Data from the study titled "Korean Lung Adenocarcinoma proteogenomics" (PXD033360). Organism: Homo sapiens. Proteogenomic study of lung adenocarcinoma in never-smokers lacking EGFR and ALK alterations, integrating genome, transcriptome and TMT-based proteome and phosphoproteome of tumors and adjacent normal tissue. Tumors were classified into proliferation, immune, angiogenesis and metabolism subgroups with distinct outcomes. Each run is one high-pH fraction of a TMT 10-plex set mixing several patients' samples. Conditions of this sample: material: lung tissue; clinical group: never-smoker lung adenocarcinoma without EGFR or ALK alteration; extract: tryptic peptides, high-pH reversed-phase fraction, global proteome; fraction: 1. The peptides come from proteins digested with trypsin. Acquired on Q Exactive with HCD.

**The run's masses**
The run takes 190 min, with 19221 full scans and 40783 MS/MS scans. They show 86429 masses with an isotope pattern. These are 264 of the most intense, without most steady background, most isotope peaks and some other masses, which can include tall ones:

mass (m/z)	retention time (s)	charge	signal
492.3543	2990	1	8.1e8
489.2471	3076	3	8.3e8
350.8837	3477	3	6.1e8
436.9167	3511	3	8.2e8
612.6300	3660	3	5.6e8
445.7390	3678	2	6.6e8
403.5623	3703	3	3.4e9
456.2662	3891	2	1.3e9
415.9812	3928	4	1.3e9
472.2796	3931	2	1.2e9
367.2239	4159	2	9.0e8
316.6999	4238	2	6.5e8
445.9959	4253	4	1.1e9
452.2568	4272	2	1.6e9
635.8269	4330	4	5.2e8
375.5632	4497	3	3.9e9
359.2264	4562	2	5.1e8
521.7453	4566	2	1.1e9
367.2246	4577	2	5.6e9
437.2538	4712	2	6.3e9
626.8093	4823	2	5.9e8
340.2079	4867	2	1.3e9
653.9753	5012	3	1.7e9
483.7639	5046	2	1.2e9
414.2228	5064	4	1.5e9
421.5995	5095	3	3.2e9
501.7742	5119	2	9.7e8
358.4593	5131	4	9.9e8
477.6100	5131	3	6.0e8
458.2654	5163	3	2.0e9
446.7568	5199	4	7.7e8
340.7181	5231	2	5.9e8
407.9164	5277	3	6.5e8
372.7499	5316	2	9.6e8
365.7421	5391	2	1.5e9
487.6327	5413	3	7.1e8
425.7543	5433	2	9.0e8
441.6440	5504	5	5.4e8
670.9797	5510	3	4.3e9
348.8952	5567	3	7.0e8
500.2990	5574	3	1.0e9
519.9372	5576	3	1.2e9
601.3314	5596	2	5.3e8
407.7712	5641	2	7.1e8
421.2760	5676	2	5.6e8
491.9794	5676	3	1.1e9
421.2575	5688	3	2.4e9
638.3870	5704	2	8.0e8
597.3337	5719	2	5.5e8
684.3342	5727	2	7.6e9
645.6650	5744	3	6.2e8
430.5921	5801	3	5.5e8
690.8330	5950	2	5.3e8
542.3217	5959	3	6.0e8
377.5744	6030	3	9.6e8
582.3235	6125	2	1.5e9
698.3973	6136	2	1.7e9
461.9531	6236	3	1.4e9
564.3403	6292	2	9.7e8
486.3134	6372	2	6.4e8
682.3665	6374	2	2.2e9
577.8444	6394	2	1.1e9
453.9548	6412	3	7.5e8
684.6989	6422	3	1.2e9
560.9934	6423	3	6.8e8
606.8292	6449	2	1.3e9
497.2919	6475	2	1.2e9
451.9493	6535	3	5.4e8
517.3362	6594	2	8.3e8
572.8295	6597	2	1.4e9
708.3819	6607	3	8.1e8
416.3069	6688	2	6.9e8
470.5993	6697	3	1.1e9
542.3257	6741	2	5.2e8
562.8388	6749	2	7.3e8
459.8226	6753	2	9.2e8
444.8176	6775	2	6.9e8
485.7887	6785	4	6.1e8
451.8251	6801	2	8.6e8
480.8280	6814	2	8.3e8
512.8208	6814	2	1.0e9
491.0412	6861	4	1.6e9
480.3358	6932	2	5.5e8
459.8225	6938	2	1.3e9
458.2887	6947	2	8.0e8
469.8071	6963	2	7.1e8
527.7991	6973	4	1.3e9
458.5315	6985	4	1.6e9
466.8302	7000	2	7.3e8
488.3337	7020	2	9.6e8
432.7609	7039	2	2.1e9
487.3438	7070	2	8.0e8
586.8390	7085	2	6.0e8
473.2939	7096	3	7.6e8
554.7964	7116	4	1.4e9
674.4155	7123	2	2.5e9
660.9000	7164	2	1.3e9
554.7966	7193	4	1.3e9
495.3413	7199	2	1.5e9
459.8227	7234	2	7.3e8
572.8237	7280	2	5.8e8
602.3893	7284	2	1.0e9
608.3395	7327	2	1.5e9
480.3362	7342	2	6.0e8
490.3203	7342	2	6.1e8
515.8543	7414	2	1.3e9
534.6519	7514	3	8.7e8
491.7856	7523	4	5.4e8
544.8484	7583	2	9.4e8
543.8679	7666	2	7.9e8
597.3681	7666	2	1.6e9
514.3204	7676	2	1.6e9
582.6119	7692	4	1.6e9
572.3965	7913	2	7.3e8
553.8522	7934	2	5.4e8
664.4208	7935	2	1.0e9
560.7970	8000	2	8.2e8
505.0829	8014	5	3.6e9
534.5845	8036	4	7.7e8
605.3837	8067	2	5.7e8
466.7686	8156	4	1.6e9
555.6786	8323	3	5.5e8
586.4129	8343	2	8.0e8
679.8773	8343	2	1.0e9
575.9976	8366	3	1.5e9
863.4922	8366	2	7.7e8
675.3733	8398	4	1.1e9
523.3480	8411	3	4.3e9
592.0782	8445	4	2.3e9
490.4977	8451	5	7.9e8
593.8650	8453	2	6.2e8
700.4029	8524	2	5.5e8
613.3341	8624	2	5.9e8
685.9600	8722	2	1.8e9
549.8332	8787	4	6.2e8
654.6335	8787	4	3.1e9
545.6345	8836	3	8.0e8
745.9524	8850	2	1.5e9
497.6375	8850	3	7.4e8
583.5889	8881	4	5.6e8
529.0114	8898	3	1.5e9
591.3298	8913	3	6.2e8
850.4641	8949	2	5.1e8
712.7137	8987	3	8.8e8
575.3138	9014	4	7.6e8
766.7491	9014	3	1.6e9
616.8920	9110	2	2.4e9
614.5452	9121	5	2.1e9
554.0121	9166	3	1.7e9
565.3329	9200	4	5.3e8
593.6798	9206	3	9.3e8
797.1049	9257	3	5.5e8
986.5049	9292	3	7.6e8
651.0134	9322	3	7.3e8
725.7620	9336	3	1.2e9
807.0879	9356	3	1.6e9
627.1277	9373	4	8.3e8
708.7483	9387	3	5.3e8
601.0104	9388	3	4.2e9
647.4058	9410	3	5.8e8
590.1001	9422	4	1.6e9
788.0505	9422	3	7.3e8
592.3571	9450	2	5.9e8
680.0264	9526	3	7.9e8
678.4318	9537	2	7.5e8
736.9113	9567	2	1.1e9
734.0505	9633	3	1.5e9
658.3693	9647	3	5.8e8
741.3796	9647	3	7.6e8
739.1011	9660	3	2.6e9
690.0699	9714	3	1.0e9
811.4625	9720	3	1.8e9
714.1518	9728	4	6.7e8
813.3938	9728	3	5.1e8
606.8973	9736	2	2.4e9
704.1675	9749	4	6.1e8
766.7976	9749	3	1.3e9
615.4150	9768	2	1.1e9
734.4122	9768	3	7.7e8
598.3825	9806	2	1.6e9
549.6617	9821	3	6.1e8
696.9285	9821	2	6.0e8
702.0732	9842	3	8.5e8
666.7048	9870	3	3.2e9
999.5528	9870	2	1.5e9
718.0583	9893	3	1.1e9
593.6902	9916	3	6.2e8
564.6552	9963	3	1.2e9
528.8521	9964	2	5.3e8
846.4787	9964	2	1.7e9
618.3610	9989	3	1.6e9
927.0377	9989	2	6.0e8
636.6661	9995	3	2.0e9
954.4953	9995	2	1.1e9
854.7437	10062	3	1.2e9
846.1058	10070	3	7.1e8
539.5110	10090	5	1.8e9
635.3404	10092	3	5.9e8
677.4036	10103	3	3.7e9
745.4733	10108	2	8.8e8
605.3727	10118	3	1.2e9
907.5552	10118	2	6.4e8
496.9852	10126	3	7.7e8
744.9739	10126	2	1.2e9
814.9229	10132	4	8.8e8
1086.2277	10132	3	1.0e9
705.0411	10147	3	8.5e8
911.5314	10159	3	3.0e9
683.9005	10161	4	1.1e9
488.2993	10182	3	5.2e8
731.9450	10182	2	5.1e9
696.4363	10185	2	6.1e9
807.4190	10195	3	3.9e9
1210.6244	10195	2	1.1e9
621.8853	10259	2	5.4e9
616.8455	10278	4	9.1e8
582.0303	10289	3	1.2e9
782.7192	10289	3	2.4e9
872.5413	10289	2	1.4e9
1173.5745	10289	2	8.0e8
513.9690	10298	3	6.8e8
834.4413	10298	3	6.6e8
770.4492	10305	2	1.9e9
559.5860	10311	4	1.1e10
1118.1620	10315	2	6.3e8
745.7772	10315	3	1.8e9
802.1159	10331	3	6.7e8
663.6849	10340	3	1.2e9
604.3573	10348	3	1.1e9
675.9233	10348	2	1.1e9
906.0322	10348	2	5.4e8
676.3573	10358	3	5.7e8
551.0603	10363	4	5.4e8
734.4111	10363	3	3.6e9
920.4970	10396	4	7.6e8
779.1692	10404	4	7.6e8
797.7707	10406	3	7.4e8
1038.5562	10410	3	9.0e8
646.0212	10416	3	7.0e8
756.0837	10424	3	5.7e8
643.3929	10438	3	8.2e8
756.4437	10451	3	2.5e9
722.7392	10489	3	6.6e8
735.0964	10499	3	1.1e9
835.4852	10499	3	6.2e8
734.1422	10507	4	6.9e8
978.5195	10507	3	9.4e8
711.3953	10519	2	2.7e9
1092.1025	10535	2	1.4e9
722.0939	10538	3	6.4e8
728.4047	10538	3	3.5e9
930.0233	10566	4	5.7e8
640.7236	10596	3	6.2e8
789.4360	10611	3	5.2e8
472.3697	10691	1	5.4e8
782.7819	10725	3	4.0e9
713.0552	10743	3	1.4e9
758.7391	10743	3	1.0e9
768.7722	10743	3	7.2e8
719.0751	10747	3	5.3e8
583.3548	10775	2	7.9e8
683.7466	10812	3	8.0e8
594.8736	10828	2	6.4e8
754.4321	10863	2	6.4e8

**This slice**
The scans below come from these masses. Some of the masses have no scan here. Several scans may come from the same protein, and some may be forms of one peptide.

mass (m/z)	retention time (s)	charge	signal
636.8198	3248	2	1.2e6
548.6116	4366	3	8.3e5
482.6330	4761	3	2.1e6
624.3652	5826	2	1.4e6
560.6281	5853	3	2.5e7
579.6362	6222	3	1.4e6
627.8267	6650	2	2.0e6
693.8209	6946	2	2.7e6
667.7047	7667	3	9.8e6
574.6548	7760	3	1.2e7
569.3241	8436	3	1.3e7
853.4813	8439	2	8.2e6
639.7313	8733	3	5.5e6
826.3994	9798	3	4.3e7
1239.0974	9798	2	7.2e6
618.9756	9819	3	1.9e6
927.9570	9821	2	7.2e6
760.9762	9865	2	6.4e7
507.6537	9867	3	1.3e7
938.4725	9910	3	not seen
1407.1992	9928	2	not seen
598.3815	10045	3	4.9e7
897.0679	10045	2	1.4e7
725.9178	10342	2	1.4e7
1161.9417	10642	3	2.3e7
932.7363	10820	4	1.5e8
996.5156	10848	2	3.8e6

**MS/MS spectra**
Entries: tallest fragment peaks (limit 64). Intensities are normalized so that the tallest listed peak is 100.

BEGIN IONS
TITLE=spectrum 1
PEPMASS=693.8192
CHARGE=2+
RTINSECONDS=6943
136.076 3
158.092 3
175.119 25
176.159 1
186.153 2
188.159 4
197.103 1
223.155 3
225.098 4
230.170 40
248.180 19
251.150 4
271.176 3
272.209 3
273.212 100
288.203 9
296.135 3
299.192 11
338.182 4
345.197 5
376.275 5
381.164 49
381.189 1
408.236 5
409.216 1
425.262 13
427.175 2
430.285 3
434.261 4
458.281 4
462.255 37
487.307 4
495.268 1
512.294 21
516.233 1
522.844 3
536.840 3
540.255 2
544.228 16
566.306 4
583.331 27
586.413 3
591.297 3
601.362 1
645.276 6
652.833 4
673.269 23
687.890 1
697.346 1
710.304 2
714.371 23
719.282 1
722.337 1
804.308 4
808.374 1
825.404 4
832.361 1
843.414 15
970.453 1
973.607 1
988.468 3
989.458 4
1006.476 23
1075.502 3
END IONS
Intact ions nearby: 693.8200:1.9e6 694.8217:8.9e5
Ion assignments: y1 (175.119), y2 (288.203), y3 (425.262), y4 (512.294), y5 (583.331), y6 (714.371), y7 (843.414), y8 (1006.476), b1 (381.164), b2 (544.228), b3 (673.269), b4 (804.308), y1-NH3 (158.092), y2-NH3 (271.176), y3-NH3 (408.236), y4-NH3 (495.268), y5-NH3 (566.306), y6-NH3 (697.346), y7-H2O (825.404), y8-H2O (988.468), y8-NH3 (989.458), a2 (516.233), a3 (645.276), int(SH-CO) (197.103), int(HL-CO) (223.155), int(SH) (225.098), int(HL) (251.150), int(ASH) (296.135), int(SHL) (338.182), int(ASHL) (409.216), int(MASH) (427.175), imm. Y (136.076), intact tag (230.170)
Top hit: (+229.16)-C(+47.98)YEMASHLR
Probability: 90%
Source protein: Profilin-1 (PFN1, P07737)

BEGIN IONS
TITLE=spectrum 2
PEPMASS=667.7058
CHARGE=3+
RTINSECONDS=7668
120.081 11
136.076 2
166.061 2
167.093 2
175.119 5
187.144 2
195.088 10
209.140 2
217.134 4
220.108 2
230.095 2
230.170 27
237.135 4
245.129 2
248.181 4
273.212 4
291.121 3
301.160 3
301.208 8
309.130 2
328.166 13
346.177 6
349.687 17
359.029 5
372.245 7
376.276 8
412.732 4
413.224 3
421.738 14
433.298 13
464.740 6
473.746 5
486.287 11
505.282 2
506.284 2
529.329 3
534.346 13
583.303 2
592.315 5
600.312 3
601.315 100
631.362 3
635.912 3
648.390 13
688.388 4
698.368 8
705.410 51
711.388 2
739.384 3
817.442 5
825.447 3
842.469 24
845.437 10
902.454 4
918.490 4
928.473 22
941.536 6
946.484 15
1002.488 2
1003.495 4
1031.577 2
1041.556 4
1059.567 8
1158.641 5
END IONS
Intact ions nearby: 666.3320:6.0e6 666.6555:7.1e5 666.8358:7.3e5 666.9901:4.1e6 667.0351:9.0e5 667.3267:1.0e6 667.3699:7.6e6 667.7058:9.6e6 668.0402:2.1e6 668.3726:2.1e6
Ion assignments: y1 (376.276), y2 (433.298), y3 (534.346), y4 (648.390), y5 (705.410), y6 (842.469), y6²⁺ (421.738), y7 (941.536), b1 (301.208), b2 (372.245), b3 (486.287), b4 (601.315), b5 (698.368), b6 (845.437), b7 (946.484), b8 (1059.567), b9 (1158.641), y4-NH3 (631.362), y5-NH3 (688.388), y6-NH3 (825.447), y6-H2O²⁺ (412.732), y6-NH3²⁺ (413.224), b4-H2O (583.303), b7-H2O (928.473), b8-H2O (1041.556), a1 (273.212), a6 (817.442), a7 (918.490), a8 (1031.577), int(HG-CO) (167.093), int(HG) (195.088), int(VH-CO) (209.140), int(PF-CO) (217.134), int(VH) (237.135), int(PF) (245.129), int(HGN) (309.130), int(PFT-H2O) (328.166), int(PFT) (346.177), imm. F (120.081), intact tag (230.170)
Top hit: (+229.16)-AANDPFTIVHGNTGK(+229.16) as its M+1 isotope
Probability: 99%
Source protein: Lymphocyte antigen 75 (LY75, O60449)

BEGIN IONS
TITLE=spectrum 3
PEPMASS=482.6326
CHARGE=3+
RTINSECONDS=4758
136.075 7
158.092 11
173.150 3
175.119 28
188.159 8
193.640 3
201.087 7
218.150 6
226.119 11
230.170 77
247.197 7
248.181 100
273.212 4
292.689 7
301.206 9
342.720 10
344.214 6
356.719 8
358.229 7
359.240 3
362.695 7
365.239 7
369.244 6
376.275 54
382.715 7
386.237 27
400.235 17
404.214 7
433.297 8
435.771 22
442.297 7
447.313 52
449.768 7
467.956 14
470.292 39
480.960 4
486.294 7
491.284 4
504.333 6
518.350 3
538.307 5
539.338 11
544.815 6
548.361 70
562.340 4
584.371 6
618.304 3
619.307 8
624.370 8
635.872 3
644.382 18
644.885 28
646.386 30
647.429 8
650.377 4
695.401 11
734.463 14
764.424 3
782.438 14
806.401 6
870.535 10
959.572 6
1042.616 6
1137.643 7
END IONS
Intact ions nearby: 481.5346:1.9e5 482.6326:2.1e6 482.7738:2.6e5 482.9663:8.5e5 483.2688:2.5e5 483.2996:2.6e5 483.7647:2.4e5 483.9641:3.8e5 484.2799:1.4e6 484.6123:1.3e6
Ion assignments: y1 (376.275), y2 (447.313), y3 (548.361), y4 (647.429), y5 (734.463), y7 (959.572), b1²⁺ (193.640), b3 (584.371), b3²⁺ (292.689), b4²⁺ (356.719), b5²⁺ (400.235), b6²⁺ (449.768), y8-H2O (1042.616), b2-NH3 (470.292), b4-NH3 (695.401), b5-NH3 (782.438), b7-H2O²⁺ (491.284), intact tag (230.170)
Top hit: (+229.16)-RTPQSVTAK(+229.16)
Probability: 99%
Source protein: Protein LYRIC (MTDH, Q86UE4)

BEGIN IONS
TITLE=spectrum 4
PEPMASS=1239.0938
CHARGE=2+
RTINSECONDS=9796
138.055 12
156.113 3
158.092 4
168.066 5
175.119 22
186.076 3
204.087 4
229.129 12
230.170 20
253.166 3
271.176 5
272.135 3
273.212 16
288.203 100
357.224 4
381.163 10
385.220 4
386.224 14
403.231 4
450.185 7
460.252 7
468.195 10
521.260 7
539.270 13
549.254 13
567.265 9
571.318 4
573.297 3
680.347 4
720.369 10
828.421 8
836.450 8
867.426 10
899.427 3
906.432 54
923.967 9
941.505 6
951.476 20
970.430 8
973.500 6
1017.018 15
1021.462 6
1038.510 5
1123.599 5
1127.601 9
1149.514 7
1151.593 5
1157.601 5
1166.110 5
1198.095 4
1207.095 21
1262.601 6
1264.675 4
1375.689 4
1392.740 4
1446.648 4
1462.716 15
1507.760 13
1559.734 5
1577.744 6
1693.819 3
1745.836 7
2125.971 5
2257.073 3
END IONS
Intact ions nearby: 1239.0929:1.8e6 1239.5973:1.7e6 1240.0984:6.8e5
Ion assignments: y1 (175.119), y2 (288.203), y3 (403.231), y8 (970.430), y15²⁺ (899.427), b1 (381.163), b2 (468.195), b3 (567.265), b4 (680.347), b5 (836.450), b6 (951.476), b7 (1038.510), b8 (1151.593), b9 (1264.675), b10 (1392.740), b11 (1507.760), b13 (1693.819), y1-NH3 (158.092), y2-NH3 (271.176), y3-H2O (385.220), y5-CH4SO (573.297), y6-CH4SO (720.369), y8-CH4SO (906.432), y9-CH4SO (1021.462), y10-CH4SO (1149.514), y11-CH4SO (1262.601), y12-CH4SO (1375.689), y13-CH4SO (1462.716), y14-CH4SO (1577.744), y15-CH4SO²⁺ (867.426), b2-H2O (450.185), b3-H2O (549.254), a3 (539.270), a8 (1123.599), parent-CH4SO²⁺ (1207.095), int(RD) (272.135), intact tag (230.170)
Top hit: (+229.16)-C(+47.98)SVIRDSLLQDGEFSM(+15.99)DLR
Probability: 90%
Source protein: Profilin-1 (PFN1, P07737)

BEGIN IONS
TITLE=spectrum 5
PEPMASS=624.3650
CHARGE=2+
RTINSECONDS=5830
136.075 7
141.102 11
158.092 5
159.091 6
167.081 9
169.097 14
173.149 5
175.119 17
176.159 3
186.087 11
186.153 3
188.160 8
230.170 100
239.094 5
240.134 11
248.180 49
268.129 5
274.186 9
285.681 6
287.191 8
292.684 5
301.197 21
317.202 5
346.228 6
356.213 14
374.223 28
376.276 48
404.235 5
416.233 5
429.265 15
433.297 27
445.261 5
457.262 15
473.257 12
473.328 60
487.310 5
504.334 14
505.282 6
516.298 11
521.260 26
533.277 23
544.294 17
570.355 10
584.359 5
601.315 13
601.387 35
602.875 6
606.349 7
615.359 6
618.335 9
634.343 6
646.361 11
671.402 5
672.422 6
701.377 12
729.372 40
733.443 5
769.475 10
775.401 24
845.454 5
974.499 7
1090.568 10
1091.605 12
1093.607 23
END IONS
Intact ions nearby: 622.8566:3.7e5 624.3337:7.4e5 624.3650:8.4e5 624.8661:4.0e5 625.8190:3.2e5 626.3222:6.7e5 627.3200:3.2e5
Ion assignments: y1 (376.276), y2 (473.328), b1 (317.202), b2 (404.235), b3 (533.277), b4 (646.361), b5 (775.401), y3-H2O (584.359), y6-H2O²⁺ (457.262), a3 (505.282), parent-H2O²⁺ (615.359), intact tag (230.170)
Top hit: (+229.16)-SSEIEPK(+229.16)
Probability: 98%
Source protein: Terminal uridylyltransferase 4 (TUT4, Q5TAX3)

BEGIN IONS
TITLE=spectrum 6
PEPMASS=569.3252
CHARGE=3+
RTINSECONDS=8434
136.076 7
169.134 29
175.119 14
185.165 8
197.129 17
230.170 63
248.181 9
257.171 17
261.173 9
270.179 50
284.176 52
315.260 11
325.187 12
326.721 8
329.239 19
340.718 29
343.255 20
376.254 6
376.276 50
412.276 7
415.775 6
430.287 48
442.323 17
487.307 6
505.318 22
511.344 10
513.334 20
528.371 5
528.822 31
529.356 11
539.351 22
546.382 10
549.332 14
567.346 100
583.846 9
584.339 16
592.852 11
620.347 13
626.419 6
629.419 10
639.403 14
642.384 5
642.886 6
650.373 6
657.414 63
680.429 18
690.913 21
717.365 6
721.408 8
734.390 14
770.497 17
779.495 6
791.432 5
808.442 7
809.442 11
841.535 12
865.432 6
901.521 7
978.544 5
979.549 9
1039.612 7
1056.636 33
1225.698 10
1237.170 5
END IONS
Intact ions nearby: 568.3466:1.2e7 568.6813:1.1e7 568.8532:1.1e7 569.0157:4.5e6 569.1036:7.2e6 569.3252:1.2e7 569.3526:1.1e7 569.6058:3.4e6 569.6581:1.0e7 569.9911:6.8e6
Ion assignments: y1 (376.276), y2 (505.318), y3 (620.347), y4 (734.390), y5 (865.432), b1 (329.239), b2 (442.323), b3 (529.356), b4 (657.414), b5 (770.497), b6 (841.535), y2-H2O (487.307), y4-NH3 (717.365), b3-H2O (511.344), b4-H2O (639.403), a4 (629.419), intact tag (230.170)
Top hit: (+229.16)-VISQIAMNDEK(+229.16)
Probability: 99%
Source protein: Sodium-dependent phosphate transport protein 2B (SLC34A2, O95436)

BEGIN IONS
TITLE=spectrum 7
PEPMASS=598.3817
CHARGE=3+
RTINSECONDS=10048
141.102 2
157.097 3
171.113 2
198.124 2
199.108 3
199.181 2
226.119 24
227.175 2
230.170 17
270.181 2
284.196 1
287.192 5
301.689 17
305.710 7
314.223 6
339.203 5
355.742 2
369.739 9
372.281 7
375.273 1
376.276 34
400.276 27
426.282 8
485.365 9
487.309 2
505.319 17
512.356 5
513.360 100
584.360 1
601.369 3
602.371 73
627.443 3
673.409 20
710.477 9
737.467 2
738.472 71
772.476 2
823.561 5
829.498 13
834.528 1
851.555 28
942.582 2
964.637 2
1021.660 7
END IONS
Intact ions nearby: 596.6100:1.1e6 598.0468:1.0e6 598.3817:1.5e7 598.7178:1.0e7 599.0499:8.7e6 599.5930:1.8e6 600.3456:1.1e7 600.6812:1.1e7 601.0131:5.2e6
Ion assignments: y1 (376.276), y2 (505.319), y3 (602.371), y3²⁺ (301.689), y4 (673.409), y5 (772.476), y6 (829.498), y7 (942.582), b1 (287.192), b2 (400.276), b3 (513.360), b5 (738.472), b6 (851.555), b7 (964.637), b8 (1021.660), y2-H2O (487.309), y3-H2O (584.360), b6-NH3 (834.528), a2 (372.281), a3 (485.365), a5 (710.477), a6 (823.561), int(GV) (157.097), int(LG) (171.113), int(PQ-CO) (198.124), int(LL-CO) (199.181), int(PQ) (226.119), int(LL) (227.175), int(LGV) (270.181), int(LLG) (284.196), int(LPQ) (339.203), intact tag (230.170)
Top hit: (+229.16)-GLLPQLLGVAPEK(+229.16)
Probability: 65%
Other contenders: (+229.16)-GLIPQLIGVAPEK(+229.16) 30%
Mass alone cannot separate the I and L versions.
Source protein: Electrogenic aspartate/glutamate antiporter SLC25A13, mitochondrial (SLC25A13, Q9UJS0) (or a close relative)

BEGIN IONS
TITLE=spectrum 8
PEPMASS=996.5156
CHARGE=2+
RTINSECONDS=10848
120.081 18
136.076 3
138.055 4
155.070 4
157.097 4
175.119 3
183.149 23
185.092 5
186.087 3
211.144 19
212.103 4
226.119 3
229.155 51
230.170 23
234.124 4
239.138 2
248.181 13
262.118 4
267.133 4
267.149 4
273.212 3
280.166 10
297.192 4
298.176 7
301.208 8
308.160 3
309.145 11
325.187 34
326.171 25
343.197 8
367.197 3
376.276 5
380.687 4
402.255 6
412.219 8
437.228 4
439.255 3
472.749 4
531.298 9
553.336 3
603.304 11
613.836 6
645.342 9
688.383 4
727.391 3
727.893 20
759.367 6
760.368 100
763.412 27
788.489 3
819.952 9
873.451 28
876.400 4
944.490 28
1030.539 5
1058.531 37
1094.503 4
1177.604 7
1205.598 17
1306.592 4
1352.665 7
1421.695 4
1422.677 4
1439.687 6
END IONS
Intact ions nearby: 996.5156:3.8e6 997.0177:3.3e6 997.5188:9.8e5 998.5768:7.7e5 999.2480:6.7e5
Ion assignments: y2 (229.155), y3 (343.197), y5 (553.336), b1 (301.208), b2 (402.255), b3 (531.298), b4 (645.342), b5 (760.368), b6 (873.451), b7 (944.490), b8 (1058.531), b9 (1205.598), b10 (1352.665), y2-H2O (211.144), y3-H2O (325.187), y3-NH3 (326.171), y4-NH3 (439.255), y9-H2O (1030.539), b11-H2O (1421.695), b11-NH3 (1422.677), a1 (273.212), a9 (1177.604), int(SP-CO) (157.097), int(SP) (185.092), int(AN) (186.087), int(NP) (212.103), int(NF-CO) (234.124), int(NF) (262.118), int(SPL-H2O) (280.166), int(SPL) (298.176), int(SPLN) (412.219), imm. F (120.081), intact tag (230.170)
Top hit: (+229.16)-ATENDIANFFSPLNPI
Probability: 99%
Source protein: Heterogeneous nuclear ribonucleoprotein H3 (HNRNPH3, P31942)

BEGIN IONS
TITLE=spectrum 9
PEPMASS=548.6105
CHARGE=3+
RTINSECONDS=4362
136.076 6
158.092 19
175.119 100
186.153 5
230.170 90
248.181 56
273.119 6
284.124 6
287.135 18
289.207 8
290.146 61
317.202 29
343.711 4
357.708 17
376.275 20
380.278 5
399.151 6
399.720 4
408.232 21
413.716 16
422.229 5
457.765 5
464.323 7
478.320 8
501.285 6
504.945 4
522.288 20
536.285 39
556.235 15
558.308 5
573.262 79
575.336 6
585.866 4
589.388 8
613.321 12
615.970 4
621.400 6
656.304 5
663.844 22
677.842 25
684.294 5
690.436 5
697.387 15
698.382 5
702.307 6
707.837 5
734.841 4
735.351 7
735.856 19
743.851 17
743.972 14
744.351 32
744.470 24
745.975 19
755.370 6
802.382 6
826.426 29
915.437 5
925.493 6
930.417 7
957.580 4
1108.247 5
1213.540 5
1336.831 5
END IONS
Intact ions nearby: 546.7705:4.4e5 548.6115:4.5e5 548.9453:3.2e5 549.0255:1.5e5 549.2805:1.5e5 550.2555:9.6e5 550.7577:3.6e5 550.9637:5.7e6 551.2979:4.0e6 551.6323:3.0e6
Ion assignments: y1 (175.119), y2 (290.146), y5 (573.262), y5²⁺ (287.135), y6 (702.307), y8 (930.417), b1 (317.202), b3 (501.285), b4 (558.308), b5²⁺ (357.708), b6²⁺ (422.229), b8²⁺ (536.285), b10²⁺ (613.321), b11²⁺ (677.842), b12²⁺ (735.351), y1-NH3 (158.092), y2-NH3 (273.119), y5-NH3 (556.235), y6-H2O (684.294), y11-NH3 (1213.540), b5-NH3 (697.387), b6-NH3 (826.426), b6-NH3²⁺ (413.716), b7-NH3 (925.493), a1 (289.207), int(EPG) (284.124), int(PGED) (399.151), intact tag (230.170)
Top hit: (+229.16)-SPSGREVEPGEDR
Probability: 99%
Source protein: N-alpha-acetyltransferase 30 (NAA30, Q147X3)

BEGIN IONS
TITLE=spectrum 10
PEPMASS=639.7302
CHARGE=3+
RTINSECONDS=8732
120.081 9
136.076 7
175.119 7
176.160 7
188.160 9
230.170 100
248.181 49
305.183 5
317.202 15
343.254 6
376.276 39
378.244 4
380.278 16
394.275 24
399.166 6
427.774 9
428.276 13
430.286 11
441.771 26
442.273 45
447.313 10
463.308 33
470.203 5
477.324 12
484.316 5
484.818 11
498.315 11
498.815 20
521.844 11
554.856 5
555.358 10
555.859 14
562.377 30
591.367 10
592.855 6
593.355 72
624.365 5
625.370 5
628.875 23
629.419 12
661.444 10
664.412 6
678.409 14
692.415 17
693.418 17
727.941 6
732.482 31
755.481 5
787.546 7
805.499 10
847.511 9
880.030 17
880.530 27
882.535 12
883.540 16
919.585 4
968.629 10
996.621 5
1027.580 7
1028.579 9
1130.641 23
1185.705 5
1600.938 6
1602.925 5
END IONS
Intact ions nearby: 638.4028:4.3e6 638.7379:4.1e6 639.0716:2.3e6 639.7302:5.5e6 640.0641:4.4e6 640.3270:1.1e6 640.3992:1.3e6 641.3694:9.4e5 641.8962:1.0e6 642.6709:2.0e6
Ion assignments: y1 (376.276), y2 (463.308), y3 (562.377), y4 (661.444), y5 (732.482), y6 (847.511), y8 (1130.641), b1 (317.202), b2 (430.286), b3 (787.546), b3²⁺ (394.275), b6 (1185.705), b6²⁺ (593.355), b7²⁺ (628.875), b8²⁺ (678.409), b9²⁺ (727.941), int(PWD) (399.166), int(PWDA) (470.203), intact tag (230.170)
Top hit: (+229.16)-SLK(+229.16)PWDAVVSK(+229.16)
Probability: 99%
Source protein: Sodium-dependent phosphate transport protein 2B (SLC34A2, O95436)

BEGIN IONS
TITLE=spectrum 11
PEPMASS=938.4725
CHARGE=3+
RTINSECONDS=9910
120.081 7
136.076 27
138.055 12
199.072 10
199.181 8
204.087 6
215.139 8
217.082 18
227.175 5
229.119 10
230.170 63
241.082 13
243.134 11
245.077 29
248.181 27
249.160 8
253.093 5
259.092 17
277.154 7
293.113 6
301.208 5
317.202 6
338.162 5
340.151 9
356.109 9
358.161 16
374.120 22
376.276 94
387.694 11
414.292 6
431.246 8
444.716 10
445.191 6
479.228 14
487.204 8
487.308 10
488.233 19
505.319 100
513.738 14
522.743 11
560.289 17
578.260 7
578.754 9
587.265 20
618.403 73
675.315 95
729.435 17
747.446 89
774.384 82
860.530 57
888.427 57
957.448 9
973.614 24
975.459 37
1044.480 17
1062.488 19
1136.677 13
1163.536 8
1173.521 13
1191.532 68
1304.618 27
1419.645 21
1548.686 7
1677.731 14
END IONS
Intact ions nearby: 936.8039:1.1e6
Ion assignments: y1 (376.276), y2 (505.319), y3 (618.403), y4 (747.446), y5 (860.530), y6 (973.614), y6²⁺ (487.308), y7 (1136.677), b1 (317.202), b2 (431.246), b3 (560.289), b4 (675.315), b5 (774.384), b6 (888.427), b7 (975.459), b8 (1062.488), b9 (1191.532), b10 (1304.618), b11 (1419.645), b12 (1548.686), b13 (1677.731), y4-H2O (729.435), b7-H2O (957.448), b8-H2O (1044.480), b9-H2O (1173.521), a9 (1163.536), int(SE-H2O) (199.072), int(LI-CO) (199.181), int(EL-CO) (215.139), int(SE) (217.082), int(LI) (227.175), int(LD) (229.119), int(EE-H2O) (241.082), int(EL) (243.134), int(ED) (245.077), int(YL-CO) (249.160), int(EE) (259.092), int(YL) (277.154), int(EY) (293.113), int(ELD-H2O) (340.151), int(DEE-H2O) (356.109), int(ELD) (358.161), int(DEE) (374.120), int(SELD) (445.191), int(ELDE) (487.204), imm. Y (136.076), intact tag (230.170)
Top hit: (+229.16)-SNEDVNSSELDEEYLIELEK(+229.16)
Probability: 99%
Source protein: Tetratricopeptide repeat protein 1 (TTC1, Q99614)

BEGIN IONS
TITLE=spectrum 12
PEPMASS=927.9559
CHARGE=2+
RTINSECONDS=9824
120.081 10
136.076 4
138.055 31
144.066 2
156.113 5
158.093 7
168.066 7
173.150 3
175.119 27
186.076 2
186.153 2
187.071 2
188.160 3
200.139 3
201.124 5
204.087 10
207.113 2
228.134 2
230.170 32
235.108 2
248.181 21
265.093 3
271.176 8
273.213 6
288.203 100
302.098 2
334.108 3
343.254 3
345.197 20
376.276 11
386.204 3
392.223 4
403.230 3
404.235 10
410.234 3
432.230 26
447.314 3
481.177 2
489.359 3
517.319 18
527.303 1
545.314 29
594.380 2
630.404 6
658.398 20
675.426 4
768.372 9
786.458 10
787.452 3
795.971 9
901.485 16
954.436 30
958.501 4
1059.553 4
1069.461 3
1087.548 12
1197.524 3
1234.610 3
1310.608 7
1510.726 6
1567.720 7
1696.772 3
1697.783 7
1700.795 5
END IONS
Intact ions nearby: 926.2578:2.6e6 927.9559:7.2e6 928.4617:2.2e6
Relative to scan 4, the neutral mass is about 622.28 Da lighter. Shared peaks include that scan's y1, y2 and y3.
Ion assignments: y1 (175.119), y2 (288.203), y3 (403.230), y6 (768.372), y8 (954.436), y9 (1069.461), y10 (1197.524), y11 (1310.608), y13 (1510.726), b1 (345.197), b2 (432.230), b3 (545.314), b4 (658.398), b5 (786.458), b6 (901.485), b7 (958.501), b8 (1087.548), b9 (1234.610), b12 (1567.720), y1-NH3 (158.093), y2-NH3 (271.176), y3-NH3 (386.204), b3-H2O (527.303), a2 (404.235), a3 (517.319), a4 (630.404), a8 (1059.553), int(GE) (187.071), int(SL) (201.124), int(FS-CO) (207.113), int(FS) (235.108), int(DGE) (302.098), int(SMD) (334.108), int(FSMD) (481.177), imm. F (120.081), intact tag (230.170)
Top hit: (+229.16)-DSLLQDGEFSMDLR
Probability: 99%
Source protein: Profilin-1 (PFN1, P07737)

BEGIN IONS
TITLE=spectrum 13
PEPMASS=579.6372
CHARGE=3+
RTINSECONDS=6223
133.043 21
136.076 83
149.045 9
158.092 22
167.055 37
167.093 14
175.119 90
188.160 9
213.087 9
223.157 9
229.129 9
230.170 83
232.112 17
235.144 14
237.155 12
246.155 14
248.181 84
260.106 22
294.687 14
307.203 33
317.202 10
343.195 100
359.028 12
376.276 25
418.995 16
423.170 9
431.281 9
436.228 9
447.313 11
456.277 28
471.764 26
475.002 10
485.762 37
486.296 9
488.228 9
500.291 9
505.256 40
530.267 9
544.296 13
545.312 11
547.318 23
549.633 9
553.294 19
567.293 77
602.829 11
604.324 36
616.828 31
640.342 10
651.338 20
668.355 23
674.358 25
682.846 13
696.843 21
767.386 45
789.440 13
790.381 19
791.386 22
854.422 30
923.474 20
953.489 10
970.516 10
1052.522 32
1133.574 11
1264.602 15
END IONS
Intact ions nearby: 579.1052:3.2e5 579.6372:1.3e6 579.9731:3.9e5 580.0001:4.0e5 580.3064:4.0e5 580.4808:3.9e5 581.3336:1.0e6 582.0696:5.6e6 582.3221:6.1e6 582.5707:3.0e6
Ion assignments: y1 (175.119), y2 (246.155), y4 (505.256), y5 (604.324), y6 (767.386), y8 (923.474), y9 (1052.522), y11 (1264.602), b1 (317.202), b2²⁺ (237.155), b4²⁺ (343.195), b6²⁺ (436.228), b7 (970.516), b7²⁺ (485.762), b8 (1133.574), b8²⁺ (567.293), b9²⁺ (616.828), b10²⁺ (696.843), y1-NH3 (158.092), y2-NH3 (229.129), y4-NH3 (488.228), b2-NH3 (456.277), b4-NH3 (668.355), b6-NH3 (854.422), b7-NH3 (953.489), int(PD) (213.087), int(VC(+57.02)-CO) (232.112), int(VC(+57.02)) (260.106), int(YVC(+57.02)) (423.170), imm. C(cam) (133.043), imm. Y (136.076), intact tag (230.170)
Top hit: (+229.16)-SRPDEGVYVC(+57.02)VAR
Probability: 99%
Source protein: Roundabout homolog 1 (ROBO1, Q9Y6N7)

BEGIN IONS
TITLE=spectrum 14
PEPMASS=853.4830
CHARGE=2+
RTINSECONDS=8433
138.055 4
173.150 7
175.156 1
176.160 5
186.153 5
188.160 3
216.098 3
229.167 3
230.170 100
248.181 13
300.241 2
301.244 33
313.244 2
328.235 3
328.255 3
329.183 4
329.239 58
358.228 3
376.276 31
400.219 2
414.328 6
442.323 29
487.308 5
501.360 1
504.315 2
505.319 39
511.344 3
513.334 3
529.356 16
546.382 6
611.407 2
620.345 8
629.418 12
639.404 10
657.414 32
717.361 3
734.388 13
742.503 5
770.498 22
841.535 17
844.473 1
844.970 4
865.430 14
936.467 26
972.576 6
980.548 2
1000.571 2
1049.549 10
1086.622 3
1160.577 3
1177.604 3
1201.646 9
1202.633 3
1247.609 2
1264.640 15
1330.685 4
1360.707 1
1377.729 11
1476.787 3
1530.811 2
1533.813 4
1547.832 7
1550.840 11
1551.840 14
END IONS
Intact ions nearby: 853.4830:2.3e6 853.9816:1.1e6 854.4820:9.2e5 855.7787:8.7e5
The same neutral mass as scan 6, at another charge and at about the same time. Recurring here: that scan's b4, b5, b6, y1, y2, y3, y4 and y5.
Ion assignments: y1 (376.276), y2 (505.319), y3 (620.345), y4 (734.388), y5 (865.430), y6 (936.467), y7 (1049.549), y8 (1177.604), y9 (1264.640), y10 (1377.729), b1 (329.239), b2 (442.323), b3 (529.356), b4 (657.414), b5 (770.498), b6 (841.535), b7 (972.576), b8 (1086.622), b9 (1201.646), b10 (1330.685), y2-H2O (487.308), y4-NH3 (717.361), y8-NH3 (1160.577), y9-NH3 (1247.609), y10-NH3 (1360.707), b3-H2O (511.344), b4-H2O (639.404), a1 (301.244), a2 (414.328), a3 (501.360), a4 (629.418), a5 (742.503), parent-H2O²⁺ (844.473), parent-NH3²⁺ (844.970), int(SQ) (216.098), int(ISQ) (329.183), int(SQIA) (400.219), intact tag (230.170)
Top hit: (+229.16)-VISQIAMNDEK(+229.16)
Probability: 99%
Source protein: Sodium-dependent phosphate transport protein 2B (SLC34A2, O95436)

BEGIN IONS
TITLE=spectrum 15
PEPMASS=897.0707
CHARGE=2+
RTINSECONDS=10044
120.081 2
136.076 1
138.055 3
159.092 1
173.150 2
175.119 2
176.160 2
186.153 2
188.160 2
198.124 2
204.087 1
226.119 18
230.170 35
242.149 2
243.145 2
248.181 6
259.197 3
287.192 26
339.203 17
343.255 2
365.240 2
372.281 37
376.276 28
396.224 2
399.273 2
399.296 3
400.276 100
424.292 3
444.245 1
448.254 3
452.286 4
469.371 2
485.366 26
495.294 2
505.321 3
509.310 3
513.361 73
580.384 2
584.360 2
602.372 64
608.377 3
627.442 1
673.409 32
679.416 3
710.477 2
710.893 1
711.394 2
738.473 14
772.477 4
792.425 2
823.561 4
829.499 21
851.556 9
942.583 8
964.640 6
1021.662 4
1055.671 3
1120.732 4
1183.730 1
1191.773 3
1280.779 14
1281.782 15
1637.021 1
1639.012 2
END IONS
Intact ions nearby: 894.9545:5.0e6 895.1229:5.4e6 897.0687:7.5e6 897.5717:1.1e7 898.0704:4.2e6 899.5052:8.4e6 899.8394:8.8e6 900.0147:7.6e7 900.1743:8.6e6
Ion assignments: y1 (376.276), y2 (505.321), y3 (602.372), y4 (673.409), y5 (772.477), y6 (829.499), y7 (942.583), y8 (1055.671), y9 (1183.730), y10 (1280.779), b1 (287.192), b2 (400.276), b3 (513.361), b5 (738.473), b6 (851.556), b7 (964.640), b8 (1021.662), b9 (1120.732), b10 (1191.773), y3-H2O (584.360), a1 (259.197), a2 (372.281), a3 (485.366), a5 (710.477), a6 (823.561), int(PQ-CO) (198.124), int(PQ) (226.119), int(QL) (242.149), int(LPQ) (339.203), int(LLPQ) (452.286), int(PQLLG) (509.310), int(PQLLGV) (608.377), intact tag (230.170), y10 iso1 (1281.782)
Top hit: (+229.16)-GLLPQLLGVAPEK(+229.16)
Probability: 65%
Other contenders: (+229.16)-GLIPQLIGVAPEK(+229.16) 30%
Mass alone cannot separate the I and L versions.
Source protein: Electrogenic aspartate/glutamate antiporter SLC25A13, mitochondrial (SLC25A13, Q9UJS0) (or a close relative)

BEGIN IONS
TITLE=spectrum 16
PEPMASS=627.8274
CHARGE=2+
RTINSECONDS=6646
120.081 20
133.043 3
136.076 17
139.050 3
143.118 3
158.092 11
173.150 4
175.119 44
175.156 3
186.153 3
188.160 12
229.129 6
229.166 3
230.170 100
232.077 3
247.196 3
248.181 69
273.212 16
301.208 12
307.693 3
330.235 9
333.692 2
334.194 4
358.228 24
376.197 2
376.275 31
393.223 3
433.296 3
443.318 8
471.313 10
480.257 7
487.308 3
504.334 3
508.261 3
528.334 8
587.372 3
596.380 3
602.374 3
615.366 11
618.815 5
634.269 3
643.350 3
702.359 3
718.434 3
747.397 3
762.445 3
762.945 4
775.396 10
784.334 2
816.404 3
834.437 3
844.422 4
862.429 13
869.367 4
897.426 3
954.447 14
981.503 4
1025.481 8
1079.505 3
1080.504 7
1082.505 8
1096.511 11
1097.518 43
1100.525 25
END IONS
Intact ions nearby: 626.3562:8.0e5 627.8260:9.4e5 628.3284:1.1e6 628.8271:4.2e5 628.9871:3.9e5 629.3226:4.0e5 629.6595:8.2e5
Ion assignments: y1 (175.119), y3 (393.223), y4 (480.257), y7 (784.334), y8 (897.426), y9 (954.447), b1 (301.208), b2 (358.228), b3 (471.313), b4 (528.334), b5 (615.366), b6 (775.396), b7 (862.429), y1-NH3 (158.092), y2-NH3 (229.129), y3-NH3 (376.197), b7-H2O (844.422), a1 (273.212), a2 (330.235), a3 (443.318), a5 (587.372), a6 (747.397), a7 (834.437), imm. F (120.081), imm. C(cam) (133.043), intact tag (230.170)
Top hit: (+229.16)-AGLGSC(+57.02)SFAR
Probability: 99%
Source protein: Ran-binding protein 10 (RANBP10, Q6VN20)

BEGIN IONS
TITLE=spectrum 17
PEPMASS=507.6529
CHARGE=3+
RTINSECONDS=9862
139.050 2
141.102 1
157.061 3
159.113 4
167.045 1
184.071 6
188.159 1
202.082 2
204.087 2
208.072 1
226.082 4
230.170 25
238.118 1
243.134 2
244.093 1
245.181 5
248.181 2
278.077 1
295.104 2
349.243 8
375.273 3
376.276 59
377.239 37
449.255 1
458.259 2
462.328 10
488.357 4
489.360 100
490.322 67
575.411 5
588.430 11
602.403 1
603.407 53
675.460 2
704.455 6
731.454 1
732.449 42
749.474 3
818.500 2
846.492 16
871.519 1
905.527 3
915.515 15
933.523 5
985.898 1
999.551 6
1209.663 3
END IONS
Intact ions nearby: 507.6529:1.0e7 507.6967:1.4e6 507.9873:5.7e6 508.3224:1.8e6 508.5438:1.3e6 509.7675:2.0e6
Ion assignments: y1 (376.276), y2 (489.360), y2²⁺ (245.181), y3 (588.430), y4 (675.460), b1 (377.239), b2 (490.322), b3 (603.407), b4 (732.449), b5 (846.492), b6 (933.523), b6-H2O (915.515), a1 (349.243), a2 (462.328), a3 (575.411), a4 (704.455), a5 (818.500), a6 (905.527), int(NS-H2O) (184.071), int(NS) (202.082), int(EN-H2O) (226.082), int(LE) (243.134), int(EN) (244.093), intact tag (230.170)
Top hit: (+229.16)-FLLENSVLK(+229.16)
Probability: 99%
Source protein: Geranylgeranyl transferase type-2 subunit alpha (RABGGTA, Q92696)

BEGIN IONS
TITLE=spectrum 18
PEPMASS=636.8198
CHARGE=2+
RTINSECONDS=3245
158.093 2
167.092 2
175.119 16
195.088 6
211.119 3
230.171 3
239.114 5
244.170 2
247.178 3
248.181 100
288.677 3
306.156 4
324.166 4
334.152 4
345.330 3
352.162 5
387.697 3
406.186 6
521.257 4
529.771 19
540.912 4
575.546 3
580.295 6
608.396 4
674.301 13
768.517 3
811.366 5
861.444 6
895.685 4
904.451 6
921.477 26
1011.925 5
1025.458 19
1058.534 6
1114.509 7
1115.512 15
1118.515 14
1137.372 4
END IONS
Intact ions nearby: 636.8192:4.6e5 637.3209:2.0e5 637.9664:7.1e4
Ion assignments: no assignments
Top hit: unknown

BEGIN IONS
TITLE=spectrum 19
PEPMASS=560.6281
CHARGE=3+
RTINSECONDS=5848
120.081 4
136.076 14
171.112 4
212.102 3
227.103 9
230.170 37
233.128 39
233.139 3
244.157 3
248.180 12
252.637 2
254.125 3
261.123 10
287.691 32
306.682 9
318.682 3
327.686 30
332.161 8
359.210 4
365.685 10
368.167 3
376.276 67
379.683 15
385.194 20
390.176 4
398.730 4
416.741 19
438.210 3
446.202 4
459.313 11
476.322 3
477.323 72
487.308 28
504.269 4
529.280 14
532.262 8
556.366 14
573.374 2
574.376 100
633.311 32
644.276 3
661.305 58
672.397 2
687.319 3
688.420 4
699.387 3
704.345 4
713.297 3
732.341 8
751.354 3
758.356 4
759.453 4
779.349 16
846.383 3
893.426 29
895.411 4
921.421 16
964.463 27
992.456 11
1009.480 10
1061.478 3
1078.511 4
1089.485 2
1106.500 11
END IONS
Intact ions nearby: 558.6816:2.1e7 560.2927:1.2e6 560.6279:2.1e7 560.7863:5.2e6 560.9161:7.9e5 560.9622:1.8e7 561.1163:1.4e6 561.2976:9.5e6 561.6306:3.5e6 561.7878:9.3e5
Ion assignments: y1 (376.276), y2 (477.323), y3 (574.376), y3²⁺ (287.691), y4 (688.420), y5 (759.453), b4 (385.194), b5 (532.262), b6 (661.305), b7 (758.356), b7²⁺ (379.683), b8 (921.421), b9 (992.456), b10 (1106.500), y2-H2O (459.313), y3-H2O (556.366), b4-NH3 (368.167), b6-NH3 (644.276), a5 (504.269), a6 (633.311), a8 (893.426), a9 (964.463), a10 (1078.511), int(NP) (212.102), int(EP) (227.103), int(PY-CO) (233.128), int(PY) (261.123), int(PYA) (332.161), int(PYAN) (446.202), imm. F (120.081), imm. Y (136.076), intact tag (230.170)
Top hit: GGNRFEPYANPTK(+229.16)
Probability: 99%
Source protein: Heterogeneous nuclear ribonucleoprotein M (HNRNPM, P52272)

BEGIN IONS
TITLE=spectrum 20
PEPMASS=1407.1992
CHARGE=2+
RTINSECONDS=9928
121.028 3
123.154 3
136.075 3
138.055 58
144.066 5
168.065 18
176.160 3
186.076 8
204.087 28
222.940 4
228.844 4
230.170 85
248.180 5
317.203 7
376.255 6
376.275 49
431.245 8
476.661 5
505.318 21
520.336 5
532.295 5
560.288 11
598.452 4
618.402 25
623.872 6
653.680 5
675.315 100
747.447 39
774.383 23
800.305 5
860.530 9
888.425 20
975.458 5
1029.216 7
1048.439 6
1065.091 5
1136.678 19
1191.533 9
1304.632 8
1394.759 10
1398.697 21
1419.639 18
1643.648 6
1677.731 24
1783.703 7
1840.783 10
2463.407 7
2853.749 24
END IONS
The same neutral mass as scan 11, in a different charge state and at about the same time. Recurring here: scan 11's b11, b13, y1, y2, y3, y4, y5 and y7.
Ion assignments: y1 (376.275), y2 (505.318), y3 (618.402), y4 (747.447), y5 (860.530), y7 (1136.678), y9 (1394.759), b1 (317.203), b2 (431.245), b3 (560.288), b4 (675.315), b5 (774.383), b6 (888.425), b7 (975.458), b9 (1191.533), b11 (1419.639), b13 (1677.731), b14 (1840.783), a3 (532.295), parent-NH3²⁺ (1398.697), imm. Y (136.075), intact tag (230.170)
Top hit: (+229.16)-SNEDVNSSELDEEYLIELEK(+229.16)
Probability: 99%
Source protein: Tetratricopeptide repeat protein 1 (TTC1, Q99614)

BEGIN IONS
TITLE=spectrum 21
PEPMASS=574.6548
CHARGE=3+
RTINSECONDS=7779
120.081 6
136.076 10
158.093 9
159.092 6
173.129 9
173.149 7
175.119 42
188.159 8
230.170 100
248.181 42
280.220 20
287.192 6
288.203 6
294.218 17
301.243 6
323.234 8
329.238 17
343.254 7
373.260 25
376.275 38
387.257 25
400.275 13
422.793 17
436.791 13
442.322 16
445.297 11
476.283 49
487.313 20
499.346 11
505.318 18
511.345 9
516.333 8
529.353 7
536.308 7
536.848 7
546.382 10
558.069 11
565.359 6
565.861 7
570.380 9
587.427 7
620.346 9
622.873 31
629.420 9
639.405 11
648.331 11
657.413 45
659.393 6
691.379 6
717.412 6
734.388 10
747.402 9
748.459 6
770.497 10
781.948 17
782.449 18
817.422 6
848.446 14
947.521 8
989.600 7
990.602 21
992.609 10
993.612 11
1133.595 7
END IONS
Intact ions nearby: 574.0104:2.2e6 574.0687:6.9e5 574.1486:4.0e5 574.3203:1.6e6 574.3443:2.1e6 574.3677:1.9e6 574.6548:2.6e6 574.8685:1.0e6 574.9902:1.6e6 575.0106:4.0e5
Against scan 6, this peptide measures about 15.99 Da heavier. Shared peaks include that scan's b2, b3, b4, b5, y1, y2, y3 and y4.
Ion assignments: y1 (376.275), y2 (505.318), y3 (620.346), y4 (734.388), b1 (329.238), b2 (442.322), b3 (529.353), b4 (657.413), b5 (770.497), y2-H2O (487.313), y5-CH4SO (817.422), b3-H2O (511.345), b4-H2O (639.405), a1 (301.243), a4 (629.420), intact tag (230.170)
Top hit: (+229.16)-VISQIAM(+15.99)NDEK(+229.16)
Probability: 99%
Source protein: Sodium-dependent phosphate transport protein 2B (SLC34A2, O95436)
Probably mixed in: (+229.16)-K(+229.16)WVTVGDTSLR/3 at m/z 574.01, with y1 (175.119), y2 (288.203), y4 (476.283), y6 (648.331), y7 (747.402), y8 (848.446), y9 (947.521), y10 (1133.595)

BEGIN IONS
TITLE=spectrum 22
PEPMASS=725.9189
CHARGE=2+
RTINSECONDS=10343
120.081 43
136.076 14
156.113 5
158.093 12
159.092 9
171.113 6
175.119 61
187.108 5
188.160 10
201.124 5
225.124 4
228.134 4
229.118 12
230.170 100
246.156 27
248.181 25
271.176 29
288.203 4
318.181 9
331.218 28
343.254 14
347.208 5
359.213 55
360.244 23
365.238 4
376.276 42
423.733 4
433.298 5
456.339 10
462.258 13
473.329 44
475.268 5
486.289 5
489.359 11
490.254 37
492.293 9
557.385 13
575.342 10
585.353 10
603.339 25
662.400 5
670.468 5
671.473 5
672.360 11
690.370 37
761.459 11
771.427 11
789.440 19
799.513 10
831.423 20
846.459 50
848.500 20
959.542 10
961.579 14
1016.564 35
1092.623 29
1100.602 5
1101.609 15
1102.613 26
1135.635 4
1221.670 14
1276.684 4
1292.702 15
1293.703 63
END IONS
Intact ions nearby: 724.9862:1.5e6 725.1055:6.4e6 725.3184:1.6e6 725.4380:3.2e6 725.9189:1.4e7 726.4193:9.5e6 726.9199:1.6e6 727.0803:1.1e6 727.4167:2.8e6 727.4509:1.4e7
Ion assignments: y1 (175.119), y2 (288.203), y4 (492.293), y6 (662.400), y8 (848.500), y9 (961.579), y10 (1092.623), b1 (359.213), b2 (490.254), b3 (603.339), b4 (690.370), b5 (789.440), b6 (846.459), b7 (959.542), b8 (1016.564), y1-NH3 (158.093), y2-NH3 (271.176), y4-NH3 (475.268), b4-H2O (672.360), b5-H2O (771.427), a1 (331.218), a2 (462.258), a3 (575.342), int(GL) (171.113), int(SV) (187.108), int(LS) (201.124), int(GLG) (228.134), int(LGF) (318.181), imm. F (120.081), intact tag (230.170)
Top hit: (+229.16)-EMLSVGLGFLR
Probability: 99%
Source protein: Protein LYRIC (MTDH, Q86UE4)

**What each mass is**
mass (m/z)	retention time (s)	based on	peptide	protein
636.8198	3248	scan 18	unlabelled	-
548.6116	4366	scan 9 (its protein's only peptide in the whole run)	(+229.16)-SPSGREVEPGEDR	NAA30 (rests on one peptide)
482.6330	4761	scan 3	(+229.16)-RTPQSVTAK(+229.16)	MTDH
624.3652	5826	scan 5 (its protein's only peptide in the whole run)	(+229.16)-SSEIEPK(+229.16)	TUT4 (rests on one peptide)
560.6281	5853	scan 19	GGNRFEPYANPTK(+229.16)	HNRNPM
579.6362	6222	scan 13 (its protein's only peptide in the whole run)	(+229.16)-SRPDEGVYVC(+57.02)VAR	ROBO1 (rests on one peptide)
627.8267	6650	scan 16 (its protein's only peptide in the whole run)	(+229.16)-AGLGSC(+57.02)SFAR	RANBP10 (rests on one peptide)
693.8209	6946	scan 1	(+229.16)-C(+47.98)YEMASHLR	PFN1
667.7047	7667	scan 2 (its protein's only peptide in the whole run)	(+229.16)-AANDPFTIVHGNTGK(+229.16) as its M+1 isotope	LY75 (rests on one peptide)
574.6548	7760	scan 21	(+229.16)-VISQIAM(+15.99)NDEK(+229.16)	SLC34A2
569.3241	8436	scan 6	(+229.16)-VISQIAMNDEK(+229.16)	SLC34A2
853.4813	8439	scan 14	(+229.16)-VISQIAMNDEK(+229.16)	SLC34A2
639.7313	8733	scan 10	(+229.16)-SLK(+229.16)PWDAVVSK(+229.16)	SLC34A2
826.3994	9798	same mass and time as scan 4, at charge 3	(+229.16)-C(+47.98)SVIRDSLLQDGEFSM(+15.99)DLR	PFN1
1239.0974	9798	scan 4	(+229.16)-C(+47.98)SVIRDSLLQDGEFSM(+15.99)DLR	PFN1
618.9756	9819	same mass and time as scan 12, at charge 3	(+229.16)-DSLLQDGEFSMDLR	PFN1
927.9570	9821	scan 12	(+229.16)-DSLLQDGEFSMDLR	PFN1
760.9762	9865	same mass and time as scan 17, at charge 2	(+229.16)-FLLENSVLK(+229.16)	RABGGTA
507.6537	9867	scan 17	(+229.16)-FLLENSVLK(+229.16)	RABGGTA
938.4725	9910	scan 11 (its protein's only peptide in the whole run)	(+229.16)-SNEDVNSSELDEEYLIELEK(+229.16)	TTC1 (rests on one peptide)
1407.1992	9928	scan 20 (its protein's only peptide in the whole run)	(+229.16)-SNEDVNSSELDEEYLIELEK(+229.16)	TTC1 (rests on one peptide)
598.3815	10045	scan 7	(+229.16)-GLLPQLLGVAPEK(+229.16) (I or L uncertain)	SLC25A13 (or a close relative)
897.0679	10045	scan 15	(+229.16)-GLLPQLLGVAPEK(+229.16) (I or L uncertain)	SLC25A13 (or a close relative)
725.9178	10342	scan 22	(+229.16)-EMLSVGLGFLR	MTDH
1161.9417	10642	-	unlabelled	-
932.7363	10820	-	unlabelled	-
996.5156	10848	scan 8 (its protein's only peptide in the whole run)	(+229.16)-ATENDIANFFSPLNPI	HNRNPH3 (rests on one peptide)

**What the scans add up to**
- Scans 1, 4 and 12: 3 peptides of Profilin-1 (PFN1, P07737). These scans cover residues 71-89 and 128-136 of its 140 residues.
- Scans 3 and 22: 2 peptides of Protein LYRIC (MTDH, Q86UE4). These scans cover residues 23-33 and 142-150 of its 582 residues.
- Scans 6, 10, 14 and 21: 2 peptides of Sodium-dependent phosphate transport protein 2B (SLC34A2, O95436). These scans cover residues 282-292 and 599-609 of its 690 residues.